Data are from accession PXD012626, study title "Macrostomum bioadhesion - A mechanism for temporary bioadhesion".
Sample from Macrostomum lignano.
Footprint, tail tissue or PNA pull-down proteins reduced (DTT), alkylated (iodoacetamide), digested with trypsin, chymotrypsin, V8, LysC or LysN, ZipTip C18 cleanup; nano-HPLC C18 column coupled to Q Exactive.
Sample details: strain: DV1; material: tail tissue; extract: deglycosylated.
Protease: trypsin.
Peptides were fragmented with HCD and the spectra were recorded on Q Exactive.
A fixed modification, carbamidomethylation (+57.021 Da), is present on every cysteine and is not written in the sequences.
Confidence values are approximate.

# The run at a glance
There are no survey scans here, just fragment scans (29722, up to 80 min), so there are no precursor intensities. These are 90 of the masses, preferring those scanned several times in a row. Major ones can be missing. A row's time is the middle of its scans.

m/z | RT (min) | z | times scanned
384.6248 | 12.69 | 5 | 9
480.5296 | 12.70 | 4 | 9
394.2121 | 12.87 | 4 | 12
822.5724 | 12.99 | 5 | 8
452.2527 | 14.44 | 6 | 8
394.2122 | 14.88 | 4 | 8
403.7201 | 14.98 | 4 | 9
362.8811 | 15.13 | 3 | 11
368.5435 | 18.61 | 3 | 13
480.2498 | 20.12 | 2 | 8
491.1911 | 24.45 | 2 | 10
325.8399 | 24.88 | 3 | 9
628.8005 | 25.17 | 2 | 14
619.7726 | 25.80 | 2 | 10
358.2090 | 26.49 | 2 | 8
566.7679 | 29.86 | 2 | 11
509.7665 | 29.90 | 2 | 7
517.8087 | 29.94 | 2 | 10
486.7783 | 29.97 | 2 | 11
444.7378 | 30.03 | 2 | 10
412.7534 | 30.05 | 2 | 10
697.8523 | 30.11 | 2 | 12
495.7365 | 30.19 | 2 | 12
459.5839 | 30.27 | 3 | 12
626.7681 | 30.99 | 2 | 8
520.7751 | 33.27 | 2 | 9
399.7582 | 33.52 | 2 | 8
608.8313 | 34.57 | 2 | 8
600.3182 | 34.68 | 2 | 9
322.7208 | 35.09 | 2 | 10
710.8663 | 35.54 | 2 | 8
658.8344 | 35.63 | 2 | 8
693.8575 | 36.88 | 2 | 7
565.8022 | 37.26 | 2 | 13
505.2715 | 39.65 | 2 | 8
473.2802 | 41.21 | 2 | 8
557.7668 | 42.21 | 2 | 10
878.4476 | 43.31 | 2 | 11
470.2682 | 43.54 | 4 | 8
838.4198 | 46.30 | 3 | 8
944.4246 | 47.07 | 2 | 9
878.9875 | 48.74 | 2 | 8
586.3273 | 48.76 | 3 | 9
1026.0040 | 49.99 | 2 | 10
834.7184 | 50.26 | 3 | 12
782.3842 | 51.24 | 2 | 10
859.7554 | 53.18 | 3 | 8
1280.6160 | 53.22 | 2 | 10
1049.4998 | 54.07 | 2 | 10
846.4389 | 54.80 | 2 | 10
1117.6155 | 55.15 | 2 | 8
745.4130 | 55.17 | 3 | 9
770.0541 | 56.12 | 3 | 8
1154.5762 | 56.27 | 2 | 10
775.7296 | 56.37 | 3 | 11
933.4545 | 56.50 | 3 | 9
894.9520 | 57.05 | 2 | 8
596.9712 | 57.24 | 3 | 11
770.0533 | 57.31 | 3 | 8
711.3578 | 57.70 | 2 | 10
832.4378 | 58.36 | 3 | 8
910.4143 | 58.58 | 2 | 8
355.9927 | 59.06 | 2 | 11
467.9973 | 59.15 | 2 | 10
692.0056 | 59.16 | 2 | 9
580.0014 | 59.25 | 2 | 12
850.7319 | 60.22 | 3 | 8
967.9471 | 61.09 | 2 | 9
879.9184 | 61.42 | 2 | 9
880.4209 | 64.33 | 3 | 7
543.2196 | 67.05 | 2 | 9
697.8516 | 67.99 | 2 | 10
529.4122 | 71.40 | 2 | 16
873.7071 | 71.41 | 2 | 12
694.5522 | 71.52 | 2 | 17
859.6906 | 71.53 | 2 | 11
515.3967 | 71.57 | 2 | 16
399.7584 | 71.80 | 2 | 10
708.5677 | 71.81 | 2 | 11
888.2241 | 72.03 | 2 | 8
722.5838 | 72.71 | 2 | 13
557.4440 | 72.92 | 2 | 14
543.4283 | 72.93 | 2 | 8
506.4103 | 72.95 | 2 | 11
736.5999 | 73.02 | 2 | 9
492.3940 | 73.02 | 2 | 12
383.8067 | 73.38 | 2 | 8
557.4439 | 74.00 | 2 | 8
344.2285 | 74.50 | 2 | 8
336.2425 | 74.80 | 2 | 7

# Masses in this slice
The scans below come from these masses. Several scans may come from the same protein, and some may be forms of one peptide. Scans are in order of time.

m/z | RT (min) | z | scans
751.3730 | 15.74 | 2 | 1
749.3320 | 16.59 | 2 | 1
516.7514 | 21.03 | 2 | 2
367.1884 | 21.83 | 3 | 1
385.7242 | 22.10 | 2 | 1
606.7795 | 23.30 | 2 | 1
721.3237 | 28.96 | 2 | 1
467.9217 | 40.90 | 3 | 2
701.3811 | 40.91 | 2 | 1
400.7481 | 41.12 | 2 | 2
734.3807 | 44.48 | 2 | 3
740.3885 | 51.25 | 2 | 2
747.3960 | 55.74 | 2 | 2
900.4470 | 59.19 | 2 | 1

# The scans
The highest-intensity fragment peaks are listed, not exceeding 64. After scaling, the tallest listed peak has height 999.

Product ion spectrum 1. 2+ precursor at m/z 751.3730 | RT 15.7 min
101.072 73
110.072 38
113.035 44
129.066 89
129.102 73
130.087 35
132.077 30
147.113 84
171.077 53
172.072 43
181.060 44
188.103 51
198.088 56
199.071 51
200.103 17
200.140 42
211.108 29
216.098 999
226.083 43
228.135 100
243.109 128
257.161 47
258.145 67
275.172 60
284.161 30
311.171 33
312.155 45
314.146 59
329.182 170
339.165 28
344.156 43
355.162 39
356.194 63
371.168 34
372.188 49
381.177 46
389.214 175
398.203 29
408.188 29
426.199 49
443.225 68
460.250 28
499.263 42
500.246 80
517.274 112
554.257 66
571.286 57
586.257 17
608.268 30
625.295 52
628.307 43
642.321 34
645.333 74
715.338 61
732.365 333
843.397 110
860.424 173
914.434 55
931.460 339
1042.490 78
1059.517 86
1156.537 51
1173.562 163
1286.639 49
Fragment assignments: b2 (216.098); y8 (931.460); y6 (732.365); y3 (389.214); y7 (860.424); b3 (329.182); y10 (1173.562); NQ internal (243.109); y4 (517.274); y7-17 (843.397); NL internal (228.135); y9 (1059.517); y1 (147.113); y4-17 (500.246); y9-17 (1042.490); y5 (645.333); y1-18 (129.102); imm Q (101.072); b4 (443.225); y2-17 (258.145); b5-17 (554.257); LNQ internal (356.194); y6-17 (715.338); y2 (275.172); NQA internal (314.146); b5 (571.286); b2-18 (198.088); y8-17 (914.434); b6-17 (625.295); y10-17 (1156.537); a2 (188.103); b2-17 (199.071); b4-17 (426.199); y3-17 (372.188); y11 (1286.639); y2-18 (257.161); b3-17 (312.155); y5-17 (628.307); QSQ internal (344.156); NL-28 internal (200.140); y4-18 (499.263); y1-17 (130.087); QQN internal (371.168); b6 (642.321); b3-18 (311.171); QA internal (200.103)
Putative IDs: {"TNLNQAQSQQNQK": 0.99}

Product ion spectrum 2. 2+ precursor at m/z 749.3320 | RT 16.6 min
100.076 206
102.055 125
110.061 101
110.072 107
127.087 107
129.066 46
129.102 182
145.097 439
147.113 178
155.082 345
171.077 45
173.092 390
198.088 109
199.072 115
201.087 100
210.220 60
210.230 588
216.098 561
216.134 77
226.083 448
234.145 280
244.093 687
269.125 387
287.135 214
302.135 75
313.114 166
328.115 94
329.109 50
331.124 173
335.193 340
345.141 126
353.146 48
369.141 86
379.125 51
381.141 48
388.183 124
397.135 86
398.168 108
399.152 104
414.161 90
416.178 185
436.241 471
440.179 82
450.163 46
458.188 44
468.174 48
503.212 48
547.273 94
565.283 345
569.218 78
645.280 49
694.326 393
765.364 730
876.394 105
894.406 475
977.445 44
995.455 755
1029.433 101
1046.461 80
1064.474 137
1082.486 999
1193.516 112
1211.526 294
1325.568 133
Fragment assignments: y10 (1082.486); y9 (995.455); y7 (765.364); NE internal (244.093); TN internal (216.098); y8 (894.406); y4 (436.241); NE-18 internal (226.083); a2 (145.097); y6 (694.326); b2 (173.092); b3-18 (269.125); b2-18 (155.082); y5 (565.283); y3 (335.193); y11 (1211.526); y2 (234.145); b3 (287.135); b4 (416.178); y1-18 (129.102); y1 (147.113); NES internal (331.124); NES-18 internal (313.114); y10-18 (1064.474); y12 (1325.568); TNE internal (345.141); imm E (102.055); a4 (388.183); y11-18 (1193.516); TN-18 internal (198.088); b4-18 (398.168); y8-18 (876.394); b4-17 (399.152); EA internal (201.087); y5-18 (547.273); y2-18 (216.134); TEA internal (302.135); b5 (503.212); y9-18 (977.445)
Putative IDs: {"ATNESTEAEETTSK": 0.99}

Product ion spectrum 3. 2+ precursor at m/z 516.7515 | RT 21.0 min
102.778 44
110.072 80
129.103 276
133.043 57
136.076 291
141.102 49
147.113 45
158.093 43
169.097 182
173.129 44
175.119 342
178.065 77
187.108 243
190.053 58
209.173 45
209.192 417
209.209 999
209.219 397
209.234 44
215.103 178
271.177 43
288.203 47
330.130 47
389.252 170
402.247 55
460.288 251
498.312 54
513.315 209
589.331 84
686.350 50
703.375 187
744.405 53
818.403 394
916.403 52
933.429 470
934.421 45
Fragment assignments: y8 (933.429); y7 (818.403); y1 (175.119); y4 (460.288); a2 (187.108); y6 (703.375); b2 (215.103); y3 (389.252); y5 (589.331); y8-17 (916.403); y6-17 (686.350); y2 (288.203); b3 (330.130); y1-17 (158.093); y2-17 (271.177)
Putative IDs: {"VDDNEATIR": 0.99}

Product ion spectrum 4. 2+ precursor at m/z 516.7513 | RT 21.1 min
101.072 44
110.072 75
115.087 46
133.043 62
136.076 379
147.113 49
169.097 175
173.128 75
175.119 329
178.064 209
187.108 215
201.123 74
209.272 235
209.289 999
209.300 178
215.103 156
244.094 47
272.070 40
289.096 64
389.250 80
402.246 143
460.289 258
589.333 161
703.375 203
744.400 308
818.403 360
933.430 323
The same precursor as scan 3 and at about the same time. Recurring here: scan 3's b2, y1, y3, y4, y5, y6, y7 and y8.
Fragment assignments: y7 (818.403); y1 (175.119); y8 (933.430); y4 (460.289); a2 (187.108); y6 (703.375); y5 (589.333); b2 (215.103); y3 (389.250)
Putative IDs: {"VDDNEATIR": 0.99}

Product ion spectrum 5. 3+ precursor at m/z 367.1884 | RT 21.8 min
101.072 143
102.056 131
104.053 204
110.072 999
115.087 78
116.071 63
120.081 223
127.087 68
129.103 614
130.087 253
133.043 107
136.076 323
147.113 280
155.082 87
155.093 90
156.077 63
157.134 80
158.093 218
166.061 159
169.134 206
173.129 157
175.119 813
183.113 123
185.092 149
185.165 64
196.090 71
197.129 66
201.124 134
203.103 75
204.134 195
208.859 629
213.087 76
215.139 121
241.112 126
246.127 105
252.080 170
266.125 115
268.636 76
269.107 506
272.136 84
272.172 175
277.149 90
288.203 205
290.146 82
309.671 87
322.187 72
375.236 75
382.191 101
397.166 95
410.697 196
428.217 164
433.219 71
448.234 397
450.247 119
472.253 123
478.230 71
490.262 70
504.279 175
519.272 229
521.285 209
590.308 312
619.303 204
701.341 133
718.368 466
Fragment assignments: imm H (110.072); y1 (175.119); y6 (718.368); y3 (448.234); y5 (590.308); y4 (519.272); y1-17 (158.093); y2 (288.203); imm M (104.053); y7(2+) (428.217); imm Q (101.072); y6-17 (701.341); imm C(cam) (133.043); b3 (382.191); MHQ internal (397.166)
Putative IDs: {"LMHQAACLR": 0.99}

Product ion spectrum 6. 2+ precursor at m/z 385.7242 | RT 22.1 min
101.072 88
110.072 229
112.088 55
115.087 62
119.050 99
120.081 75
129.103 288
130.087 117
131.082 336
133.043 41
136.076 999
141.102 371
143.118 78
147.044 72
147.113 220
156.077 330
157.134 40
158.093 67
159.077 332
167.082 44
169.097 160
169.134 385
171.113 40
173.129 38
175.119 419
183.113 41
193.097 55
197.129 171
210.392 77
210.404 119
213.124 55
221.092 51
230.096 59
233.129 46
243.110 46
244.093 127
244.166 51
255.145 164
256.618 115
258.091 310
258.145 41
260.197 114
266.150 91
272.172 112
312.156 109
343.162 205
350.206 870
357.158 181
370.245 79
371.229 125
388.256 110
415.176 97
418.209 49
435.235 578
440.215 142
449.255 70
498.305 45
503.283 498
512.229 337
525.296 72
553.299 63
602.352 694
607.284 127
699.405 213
Fragment assignments: y6(2+) (350.206); y5 (602.352); y4 (503.283); a2 (141.102); y1-18 (129.103); y1 (147.113); y6 (699.405); VDQ internal (343.162); b2 (169.097); PVDQ internal (440.215); y3-17 (371.229); y1-17 (130.087); y2 (260.197); y3 (388.256); PVD internal (312.156); imm Q (101.072); y3-18 (370.245); PVDQL internal (553.299)
Putative IDs: {"APVDQLK": 0.99}

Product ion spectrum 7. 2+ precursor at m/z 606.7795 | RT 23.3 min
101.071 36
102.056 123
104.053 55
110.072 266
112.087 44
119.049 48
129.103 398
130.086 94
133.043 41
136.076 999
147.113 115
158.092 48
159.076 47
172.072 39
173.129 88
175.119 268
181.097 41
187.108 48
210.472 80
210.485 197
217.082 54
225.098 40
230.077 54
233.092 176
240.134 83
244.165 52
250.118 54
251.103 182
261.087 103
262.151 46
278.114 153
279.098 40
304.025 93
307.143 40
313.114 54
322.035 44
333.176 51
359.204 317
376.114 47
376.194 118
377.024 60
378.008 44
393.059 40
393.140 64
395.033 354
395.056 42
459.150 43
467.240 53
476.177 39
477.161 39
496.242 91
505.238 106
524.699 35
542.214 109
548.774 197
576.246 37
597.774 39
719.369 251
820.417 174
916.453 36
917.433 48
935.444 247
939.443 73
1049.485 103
Fragment assignments: imm Y (136.076); y1 (175.119); y6 (719.369); y8 (935.444); y7 (820.417); b2 (278.114); imm E (102.056); y3 (376.194); y4 (505.238); b2-17 (261.087); y9 (1049.485); b3 (393.140); a2 (250.118); ND internal (230.077); DT internal (217.082); y1-17 (158.092); y8-18 (917.433); b3-17 (376.114); y2 (262.151); imm R-17 (112.087); b4-18 (476.177); precursor-18(2+) (597.774); b4-17 (477.161)
Putative IDs: {"YNDTLTENSR": 0.99}

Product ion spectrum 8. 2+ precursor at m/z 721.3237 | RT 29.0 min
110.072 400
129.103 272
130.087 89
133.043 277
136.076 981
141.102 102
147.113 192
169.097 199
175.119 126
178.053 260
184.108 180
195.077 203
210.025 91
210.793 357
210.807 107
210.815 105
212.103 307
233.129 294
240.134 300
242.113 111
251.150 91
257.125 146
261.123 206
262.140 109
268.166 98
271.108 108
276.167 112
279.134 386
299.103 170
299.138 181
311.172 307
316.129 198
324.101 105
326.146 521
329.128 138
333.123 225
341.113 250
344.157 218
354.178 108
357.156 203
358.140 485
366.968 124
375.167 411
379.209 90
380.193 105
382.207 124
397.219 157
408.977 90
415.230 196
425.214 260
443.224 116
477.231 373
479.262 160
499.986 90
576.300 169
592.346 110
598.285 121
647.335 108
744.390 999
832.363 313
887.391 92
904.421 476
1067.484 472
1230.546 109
Fragment assignments: y7 (744.390); imm Y (136.076); b3-17 (358.140); y8 (904.421); y9 (1067.484); b3 (375.167); y4 (477.231); b2 (212.103); PY-28 internal (233.129); imm C(cam) (133.043); y1-18 (129.103); PY internal (261.123); b3-18 (357.156); b2-17 (195.077); PA internal (169.097); y1 (147.113); a2 (184.108); y5 (576.300); CPA internal (329.128); PAVN internal (382.207); PAVNTD internal (598.285); y2 (262.140); y10 (1230.546); y6 (647.335); YC internal (324.101); PA-28 internal (141.102); PAV internal (268.166); y8-17 (887.391); y1-17 (130.087)
Putative IDs: {"NPYYCPAVNTDK": 0.99}

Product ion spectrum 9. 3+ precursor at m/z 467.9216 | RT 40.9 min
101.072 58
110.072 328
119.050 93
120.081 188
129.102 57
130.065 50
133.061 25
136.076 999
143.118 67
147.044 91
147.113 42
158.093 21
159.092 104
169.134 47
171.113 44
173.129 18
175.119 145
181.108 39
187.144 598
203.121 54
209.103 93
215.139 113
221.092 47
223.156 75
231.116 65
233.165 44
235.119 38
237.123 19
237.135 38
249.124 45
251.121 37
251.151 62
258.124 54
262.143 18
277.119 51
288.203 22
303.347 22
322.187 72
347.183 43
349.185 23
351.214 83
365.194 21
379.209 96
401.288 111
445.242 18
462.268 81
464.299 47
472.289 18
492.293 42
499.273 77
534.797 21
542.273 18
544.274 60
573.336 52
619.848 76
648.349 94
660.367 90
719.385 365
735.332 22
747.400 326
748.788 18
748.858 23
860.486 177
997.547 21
Fragment assignments: imm Y (136.076); imm H (110.072); y7 (747.400); y8 (860.486); y1 (175.119); y3 (401.288); GLAH internal (379.209); AH internal (209.103); y6 (660.367); y9(2+) (499.273); y12(2+) (619.848); HL-28 internal (223.156); LAH internal (322.187); GL-28 internal (143.118); HL internal (251.151); y5 (573.336); b2 (221.092); GL internal (171.113); AH-28 internal (181.108); y2 (288.203); y7-18(2+) (365.194); y1-17 (158.093); y10(2+) (534.797); y9 (997.547); b5 (542.273)
Putative IDs: {"YGLAHLSSGDLLR": 0.99}

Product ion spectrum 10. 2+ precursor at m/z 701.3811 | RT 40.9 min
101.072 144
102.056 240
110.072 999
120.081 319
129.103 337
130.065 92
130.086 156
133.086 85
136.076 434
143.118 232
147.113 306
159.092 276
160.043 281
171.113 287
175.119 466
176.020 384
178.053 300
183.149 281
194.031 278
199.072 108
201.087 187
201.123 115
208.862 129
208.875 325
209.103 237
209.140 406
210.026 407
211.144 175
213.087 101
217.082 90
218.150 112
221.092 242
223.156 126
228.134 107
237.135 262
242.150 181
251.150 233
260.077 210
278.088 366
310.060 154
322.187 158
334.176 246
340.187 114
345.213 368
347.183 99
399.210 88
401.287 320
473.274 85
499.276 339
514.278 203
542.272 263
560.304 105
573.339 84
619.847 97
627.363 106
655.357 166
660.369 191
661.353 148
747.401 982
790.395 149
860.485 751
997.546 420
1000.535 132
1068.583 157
Same neutral mass as scan 9, in a different charge state and at about the same time. The peaks in common include that scan's y3, y5, y6, y7, y8, y9, y9(2+) and y12(2+).
Fragment assignments: imm H (110.072); y7 (747.401); y8 (860.485); y1 (175.119); imm Y (136.076); y9 (997.546); y9(2+) (499.276); y3 (401.287); b5 (542.272); b3 (334.176); b2 (221.092); a5 (514.278); y6 (660.369); GLA internal (242.150); b6 (655.357); LAH internal (322.187); y10 (1068.583); a6 (627.363); y12(2+) (619.847); y5 (573.339)
Putative IDs: {"YGLAHLSSGDLLR": 0.99}

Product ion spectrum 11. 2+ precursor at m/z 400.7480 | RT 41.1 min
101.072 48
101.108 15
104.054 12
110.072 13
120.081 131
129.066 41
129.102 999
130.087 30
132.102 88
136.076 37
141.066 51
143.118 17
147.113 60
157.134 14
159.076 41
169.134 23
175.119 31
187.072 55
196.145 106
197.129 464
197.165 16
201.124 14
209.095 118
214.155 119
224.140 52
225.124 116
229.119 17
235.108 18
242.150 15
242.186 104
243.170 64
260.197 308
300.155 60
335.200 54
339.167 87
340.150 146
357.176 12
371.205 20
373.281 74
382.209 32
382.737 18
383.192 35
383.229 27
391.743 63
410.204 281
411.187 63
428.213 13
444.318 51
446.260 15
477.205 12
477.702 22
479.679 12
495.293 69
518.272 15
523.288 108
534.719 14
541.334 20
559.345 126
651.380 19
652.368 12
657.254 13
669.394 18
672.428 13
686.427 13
Fragment assignments: y2 (260.197); b4-18 (410.204); b3-17 (340.150); y5 (559.345); a2 (214.155); b2-17 (225.124); b5-18 (523.288); y2-18 (242.186); y1 (132.102); b3-18 (339.167); y3 (373.281); y2-17 (243.170); b4-17 (411.187); precursor-18(2+) (391.743); LDA internal (300.155); DA internal (187.072); b6(2+) (335.200); b2-18 (224.140); y4 (444.318); a1 (101.072); DA-28 internal (159.076); y5-18 (541.334); b6-18 (651.380); b6 (669.394); LD internal (229.119); imm K (101.108); b2 (242.150); LD-28 internal (201.124); b4 (428.213); y6 (672.428); b3 (357.176); b6-17 (652.368)
Putative IDs: {"QLDALKL": 0.99}

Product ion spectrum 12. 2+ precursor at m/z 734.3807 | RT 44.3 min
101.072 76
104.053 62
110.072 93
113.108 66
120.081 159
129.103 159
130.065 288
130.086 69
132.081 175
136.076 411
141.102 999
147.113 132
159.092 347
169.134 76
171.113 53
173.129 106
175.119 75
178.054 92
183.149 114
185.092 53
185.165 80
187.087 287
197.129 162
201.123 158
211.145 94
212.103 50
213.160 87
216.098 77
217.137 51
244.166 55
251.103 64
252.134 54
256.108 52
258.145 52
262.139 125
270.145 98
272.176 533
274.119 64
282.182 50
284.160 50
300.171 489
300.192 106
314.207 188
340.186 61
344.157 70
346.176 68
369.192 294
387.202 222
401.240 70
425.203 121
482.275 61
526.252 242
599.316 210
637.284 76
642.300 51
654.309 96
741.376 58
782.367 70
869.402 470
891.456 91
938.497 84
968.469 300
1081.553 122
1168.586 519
Fragment assignments: a2 (272.176); y10 (1168.586); b2 (300.171); y7 (869.402); imm Y (136.076); imm W (159.092); y8 (968.469); b3-18 (369.192); y4 (526.252); b3 (387.202); y1-18 (129.103); SL internal (201.123); y1 (147.113); y2 (262.139); y9 (1081.553); y3 (425.203); SL-28 internal (173.129); SLV internal (300.192); y5 (654.309); LV internal (213.160); LV-28 internal (185.165); SQ internal (216.098); y5-17 (637.284); imm Q (101.072); y6 (782.367); SQQ internal (344.157); y1-17 (130.086); WS internal (274.119); b4-18 (482.275); WS-18 internal (256.108); SLV-18 internal (282.182)
Putative IDs: {"LWSLVSQQTYDK": 0.99}

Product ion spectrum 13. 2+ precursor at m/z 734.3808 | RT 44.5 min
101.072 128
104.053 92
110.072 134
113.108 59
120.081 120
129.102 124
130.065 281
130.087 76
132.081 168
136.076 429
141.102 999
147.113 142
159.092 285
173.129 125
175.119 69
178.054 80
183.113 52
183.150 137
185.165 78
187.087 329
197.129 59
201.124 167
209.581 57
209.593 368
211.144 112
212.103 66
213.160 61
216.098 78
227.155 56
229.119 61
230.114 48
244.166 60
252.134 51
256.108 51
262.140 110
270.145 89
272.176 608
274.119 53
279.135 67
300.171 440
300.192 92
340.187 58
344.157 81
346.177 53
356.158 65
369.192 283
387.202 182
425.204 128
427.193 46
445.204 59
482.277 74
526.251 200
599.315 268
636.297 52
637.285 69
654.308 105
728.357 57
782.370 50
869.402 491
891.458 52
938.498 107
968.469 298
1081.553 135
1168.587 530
Same precursor as scan 12 and at about the same time. Recurring here: that scan's y3, y4, y5, y6, y7, y8, y9 and y10.
Fragment assignments: a2 (272.176); y10 (1168.587); y7 (869.402); b2 (300.171); imm Y (136.076); y8 (968.469); imm W (159.092); b3-18 (369.192); y4 (526.251); b3 (387.202); SL internal (201.124); y1 (147.113); y9 (1081.553); imm Q (101.072); y3 (425.204); SL-28 internal (173.129); y1-18 (129.102); y2 (262.140); y5 (654.308); SLV internal (300.192); SQQ internal (344.157); LV-28 internal (185.165); SQ internal (216.098); y1-17 (130.087); b4-18 (482.277); y5-17 (637.285); QT-18 internal (212.103); LV internal (213.160); SQQT internal (445.204); WS internal (274.119); SL-18 internal (183.113); y5-18 (636.297); WS-18 internal (256.108); y6 (782.370); QT internal (230.114)
Putative IDs: {"LWSLVSQQTYDK": 0.99}

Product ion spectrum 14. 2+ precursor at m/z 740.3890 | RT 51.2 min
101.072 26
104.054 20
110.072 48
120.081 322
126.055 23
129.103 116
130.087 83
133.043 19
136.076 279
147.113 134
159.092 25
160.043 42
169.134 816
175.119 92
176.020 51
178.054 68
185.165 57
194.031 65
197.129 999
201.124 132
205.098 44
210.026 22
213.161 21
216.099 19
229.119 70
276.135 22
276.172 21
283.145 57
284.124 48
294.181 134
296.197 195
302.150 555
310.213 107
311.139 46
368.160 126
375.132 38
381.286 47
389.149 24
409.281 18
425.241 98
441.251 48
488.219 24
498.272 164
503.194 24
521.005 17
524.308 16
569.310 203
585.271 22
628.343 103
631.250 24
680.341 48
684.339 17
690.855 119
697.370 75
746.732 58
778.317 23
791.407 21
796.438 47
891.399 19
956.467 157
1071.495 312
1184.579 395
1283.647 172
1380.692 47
Fragment assignments: b2 (197.129); a2 (169.134); y10 (1184.579); imm F (120.081); y9 (1071.495); y5 (569.310); b3 (296.197); y11 (1283.647); y4 (498.272); y8 (956.467); y1 (147.113); y2 (294.181); ID-28 internal (201.124); y12(2+) (690.855); y1-18 (129.103); PVI internal (310.213); PVID internal (425.241); y1-17 (130.087); y6 (697.370); ID internal (229.119); VI-28 internal (185.165); y3 (441.251); y6-17 (680.341); y7 (796.438); y12 (1380.692); a4 (381.286); GF internal (205.098); DCV internal (375.132); imm Q (101.072); DCVQ internal (503.194); VIDC internal (488.219); IDC internal (389.149); PVIDC internal (585.271); AGF internal (276.135); VI internal (213.161); y2-18 (276.172); imm C(cam) (133.043); b4 (409.281); b6 (684.339); b5 (524.308)
Putative IDs: {"VPVIDCVQAGFFK": 0.99}

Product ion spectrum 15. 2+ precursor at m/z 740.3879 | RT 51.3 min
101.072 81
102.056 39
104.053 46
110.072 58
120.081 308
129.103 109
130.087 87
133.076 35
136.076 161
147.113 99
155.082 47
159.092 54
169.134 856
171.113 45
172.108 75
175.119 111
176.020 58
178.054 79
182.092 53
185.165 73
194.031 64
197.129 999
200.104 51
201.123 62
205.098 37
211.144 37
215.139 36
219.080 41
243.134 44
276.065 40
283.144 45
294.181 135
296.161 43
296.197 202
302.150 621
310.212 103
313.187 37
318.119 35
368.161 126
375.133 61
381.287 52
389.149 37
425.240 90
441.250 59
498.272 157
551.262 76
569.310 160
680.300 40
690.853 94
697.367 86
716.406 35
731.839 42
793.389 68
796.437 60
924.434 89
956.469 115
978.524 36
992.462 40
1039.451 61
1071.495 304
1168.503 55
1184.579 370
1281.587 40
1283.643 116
The same precursor as scan 14 and at about the same time. Recurring here: scan 14's y5, y6, y7, y8, y9, y10, y11 and y12(2+).
Fragment assignments: b2 (197.129); a2 (169.134); y10 (1184.579); imm F (120.081); y9 (1071.495); b3 (296.197); y5 (569.310); y4 (498.272); y2 (294.181); y11 (1283.643); y8 (956.469); y1-18 (129.103); PVI internal (310.212); y1 (147.113); y12(2+) (690.853); PVID internal (425.240); y1-17 (130.087); y6 (697.367); imm Q (101.072); DCV internal (375.133); y7 (796.437); y3 (441.250); DC internal (276.065); GF internal (205.098); IDC internal (389.149)
Putative IDs: {"VPVIDCVQAGFFK": 0.99}
Likely co-fragmented peptide: QALEDMLEMASSR (2+), giving y1 (175.119); b2 (200.104); b3 (313.187); y5 (551.262); y6 (680.300); y7 (793.389); y8 (924.434); y9 (1039.451); y10 (1168.503); y11 (1281.587)

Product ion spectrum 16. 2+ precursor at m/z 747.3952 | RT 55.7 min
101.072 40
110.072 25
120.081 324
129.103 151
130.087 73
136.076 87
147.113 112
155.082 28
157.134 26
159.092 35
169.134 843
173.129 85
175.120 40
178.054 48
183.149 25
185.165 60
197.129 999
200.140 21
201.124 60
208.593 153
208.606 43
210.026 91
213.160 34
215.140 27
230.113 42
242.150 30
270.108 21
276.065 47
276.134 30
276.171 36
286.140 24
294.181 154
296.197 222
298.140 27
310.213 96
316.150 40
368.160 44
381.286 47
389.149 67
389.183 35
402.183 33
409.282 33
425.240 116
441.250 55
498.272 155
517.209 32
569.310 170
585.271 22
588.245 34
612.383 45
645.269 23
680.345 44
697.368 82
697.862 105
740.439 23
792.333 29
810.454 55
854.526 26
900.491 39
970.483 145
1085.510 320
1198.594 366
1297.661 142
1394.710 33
Fragment assignments: b2 (197.129); a2 (169.134); y10 (1198.594); imm F (120.081); y9 (1085.510); b3 (296.197); y5 (569.310); y4 (498.272); y2 (294.181); y1-18 (129.103); y8 (970.483); y11 (1297.661); PVID internal (425.240); y1 (147.113); y12(2+) (697.862); PVI internal (310.213); y6 (697.368); y1-17 (130.087); IDC internal (389.149); VI-28 internal (185.165); y3 (441.250); y7 (810.454); a4 (381.286); DC internal (276.065); y6-17 (680.345); imm Q (101.072); y2-18 (276.171); VI internal (213.160); b4 (409.282); CLQ internal (402.183); y12 (1394.710); DCLQ internal (517.209); LQ internal (242.150); AGF internal (276.134); PVIDC internal (585.271)
Putative IDs: {"VPVIDCLQAGFFK": 0.99}

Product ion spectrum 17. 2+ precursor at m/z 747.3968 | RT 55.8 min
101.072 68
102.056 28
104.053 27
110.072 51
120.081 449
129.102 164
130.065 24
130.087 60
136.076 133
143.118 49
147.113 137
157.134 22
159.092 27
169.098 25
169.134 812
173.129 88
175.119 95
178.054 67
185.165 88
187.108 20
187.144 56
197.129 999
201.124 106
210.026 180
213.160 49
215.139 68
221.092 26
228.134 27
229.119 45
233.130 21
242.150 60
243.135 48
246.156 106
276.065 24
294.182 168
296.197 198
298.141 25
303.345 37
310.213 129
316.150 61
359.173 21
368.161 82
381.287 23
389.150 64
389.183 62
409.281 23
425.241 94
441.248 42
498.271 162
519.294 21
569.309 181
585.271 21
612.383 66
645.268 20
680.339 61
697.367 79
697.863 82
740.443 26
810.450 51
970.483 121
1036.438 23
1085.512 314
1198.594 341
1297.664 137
Same precursor as scan 16 and at about the same time. Shared peaks include that scan's y5, y6, y7, y8, y9, y10, y11 and y12(2+).
Fragment assignments: b2 (197.129); a2 (169.134); imm F (120.081); y10 (1198.594); y9 (1085.512); b3 (296.197); y5 (569.309); y2 (294.182); y1-18 (129.102); y4 (498.271); y11 (1297.664); y1 (147.113); PVI internal (310.213); y8 (970.483); ID-28 internal (201.124); PVID internal (425.241); VI-28 internal (185.165); y12(2+) (697.863); y6 (697.367); imm Q (101.072); IDC internal (389.150); y6-17 (680.339); LQ internal (242.150); y1-17 (130.087); y7 (810.450); VI internal (213.160); ID internal (229.119); y3 (441.248); DC internal (276.065); a4 (381.287); b4 (409.281); PVIDC internal (585.271)
Putative IDs: {"VPVIDCLQAGFFK": 0.99}

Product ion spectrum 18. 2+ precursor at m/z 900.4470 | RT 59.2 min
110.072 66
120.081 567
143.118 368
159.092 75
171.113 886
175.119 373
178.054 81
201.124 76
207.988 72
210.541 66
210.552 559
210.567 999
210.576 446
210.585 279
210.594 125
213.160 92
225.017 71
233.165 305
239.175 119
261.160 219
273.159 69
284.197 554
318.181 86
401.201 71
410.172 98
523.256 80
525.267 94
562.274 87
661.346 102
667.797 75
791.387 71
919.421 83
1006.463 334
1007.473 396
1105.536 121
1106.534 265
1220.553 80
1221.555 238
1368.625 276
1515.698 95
Fragment assignments: b2 (171.113); imm F (120.081); b3 (284.197); y8 13C (1007.473); y1 (175.119); a2 (143.118); y8 (1006.463); y9 13C (1106.534); y10 13C (1221.555); y9 (1105.536); y5 (661.346); FFD internal (410.172); y4 (562.274); y10 (1220.553); LFFD internal (523.256)
Putative IDs: {"AVLFFDVSEEVMQQR as its M+2 isotope": 0.99}

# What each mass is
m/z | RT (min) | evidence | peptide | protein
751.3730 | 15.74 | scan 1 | TNLNQAQSQQNQK | DUF4200 domain-containing protein (A0A1I8GFW5)
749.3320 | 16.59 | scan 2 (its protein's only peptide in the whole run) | ATNESTEAEETTSK | SAP domain-containing protein (A0A267GQ39) (rests on one peptide)
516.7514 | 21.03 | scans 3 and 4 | VDDNEATIR | adenylate kinase (A0A267DJU2)
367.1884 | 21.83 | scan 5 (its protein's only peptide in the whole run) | LMHQAACLR | thioredoxin-disulfide reductase (NADPH) (A0A1I8FY67) (rests on one peptide)
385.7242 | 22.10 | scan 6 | APVDQLK | adenylate kinase (A0A267DJU2)
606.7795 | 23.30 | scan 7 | YNDTLTENSR | DUF4200 domain-containing protein (A0A1I8GFW5)
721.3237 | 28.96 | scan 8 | NPYYCPAVNTDK | Large ribosomal subunit protein uL15 (A0A267G3D2)
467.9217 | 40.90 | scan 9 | YGLAHLSSGDLLR | adenylate kinase (A0A267DJU2)
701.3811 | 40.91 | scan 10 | YGLAHLSSGDLLR | adenylate kinase (A0A267DJU2)
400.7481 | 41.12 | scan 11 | QLDALKL | adenylate kinase (A0A267DJU2)
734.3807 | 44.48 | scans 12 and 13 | LWSLVSQQTYDK | Large ribosomal subunit protein uL15 (A0A267G3D2)
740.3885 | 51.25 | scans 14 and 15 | VPVIDCVQAGFFK | Large ribosomal subunit protein uL15 (A0A267G3D2)
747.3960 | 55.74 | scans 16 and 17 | VPVIDCLQAGFFK | a variant or close relative of Large ribosomal subunit protein uL15 (A0A267G3D2)
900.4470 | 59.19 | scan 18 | AVLFFDVSEEVMQQR as its M+2 isotope | adenylate kinase (A0A267DJU2)

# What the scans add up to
- Scans 1 and 7: 2 peptides of DUF4200 domain-containing protein (A0A1I8GFW5). These scans cover residues 67-79 and 163-172 of its 929 residues.
- Scans 3, 4, 6, 9, 10, 11 and 18: 5 peptides of adenylate kinase (BOX15_Mlig009333g1, A0A267DJU2). These scans cover residues 2-8, 34-46, 117-131, 142-150 and 192-198 of its 198 residues.
- Scans 8, 12, 13, 14, 15, 16 and 17: 4 peptides of Large ribosomal subunit protein uL15 (BOX15_Mlig020931g1, A0A267G3D2) or of its close relatives.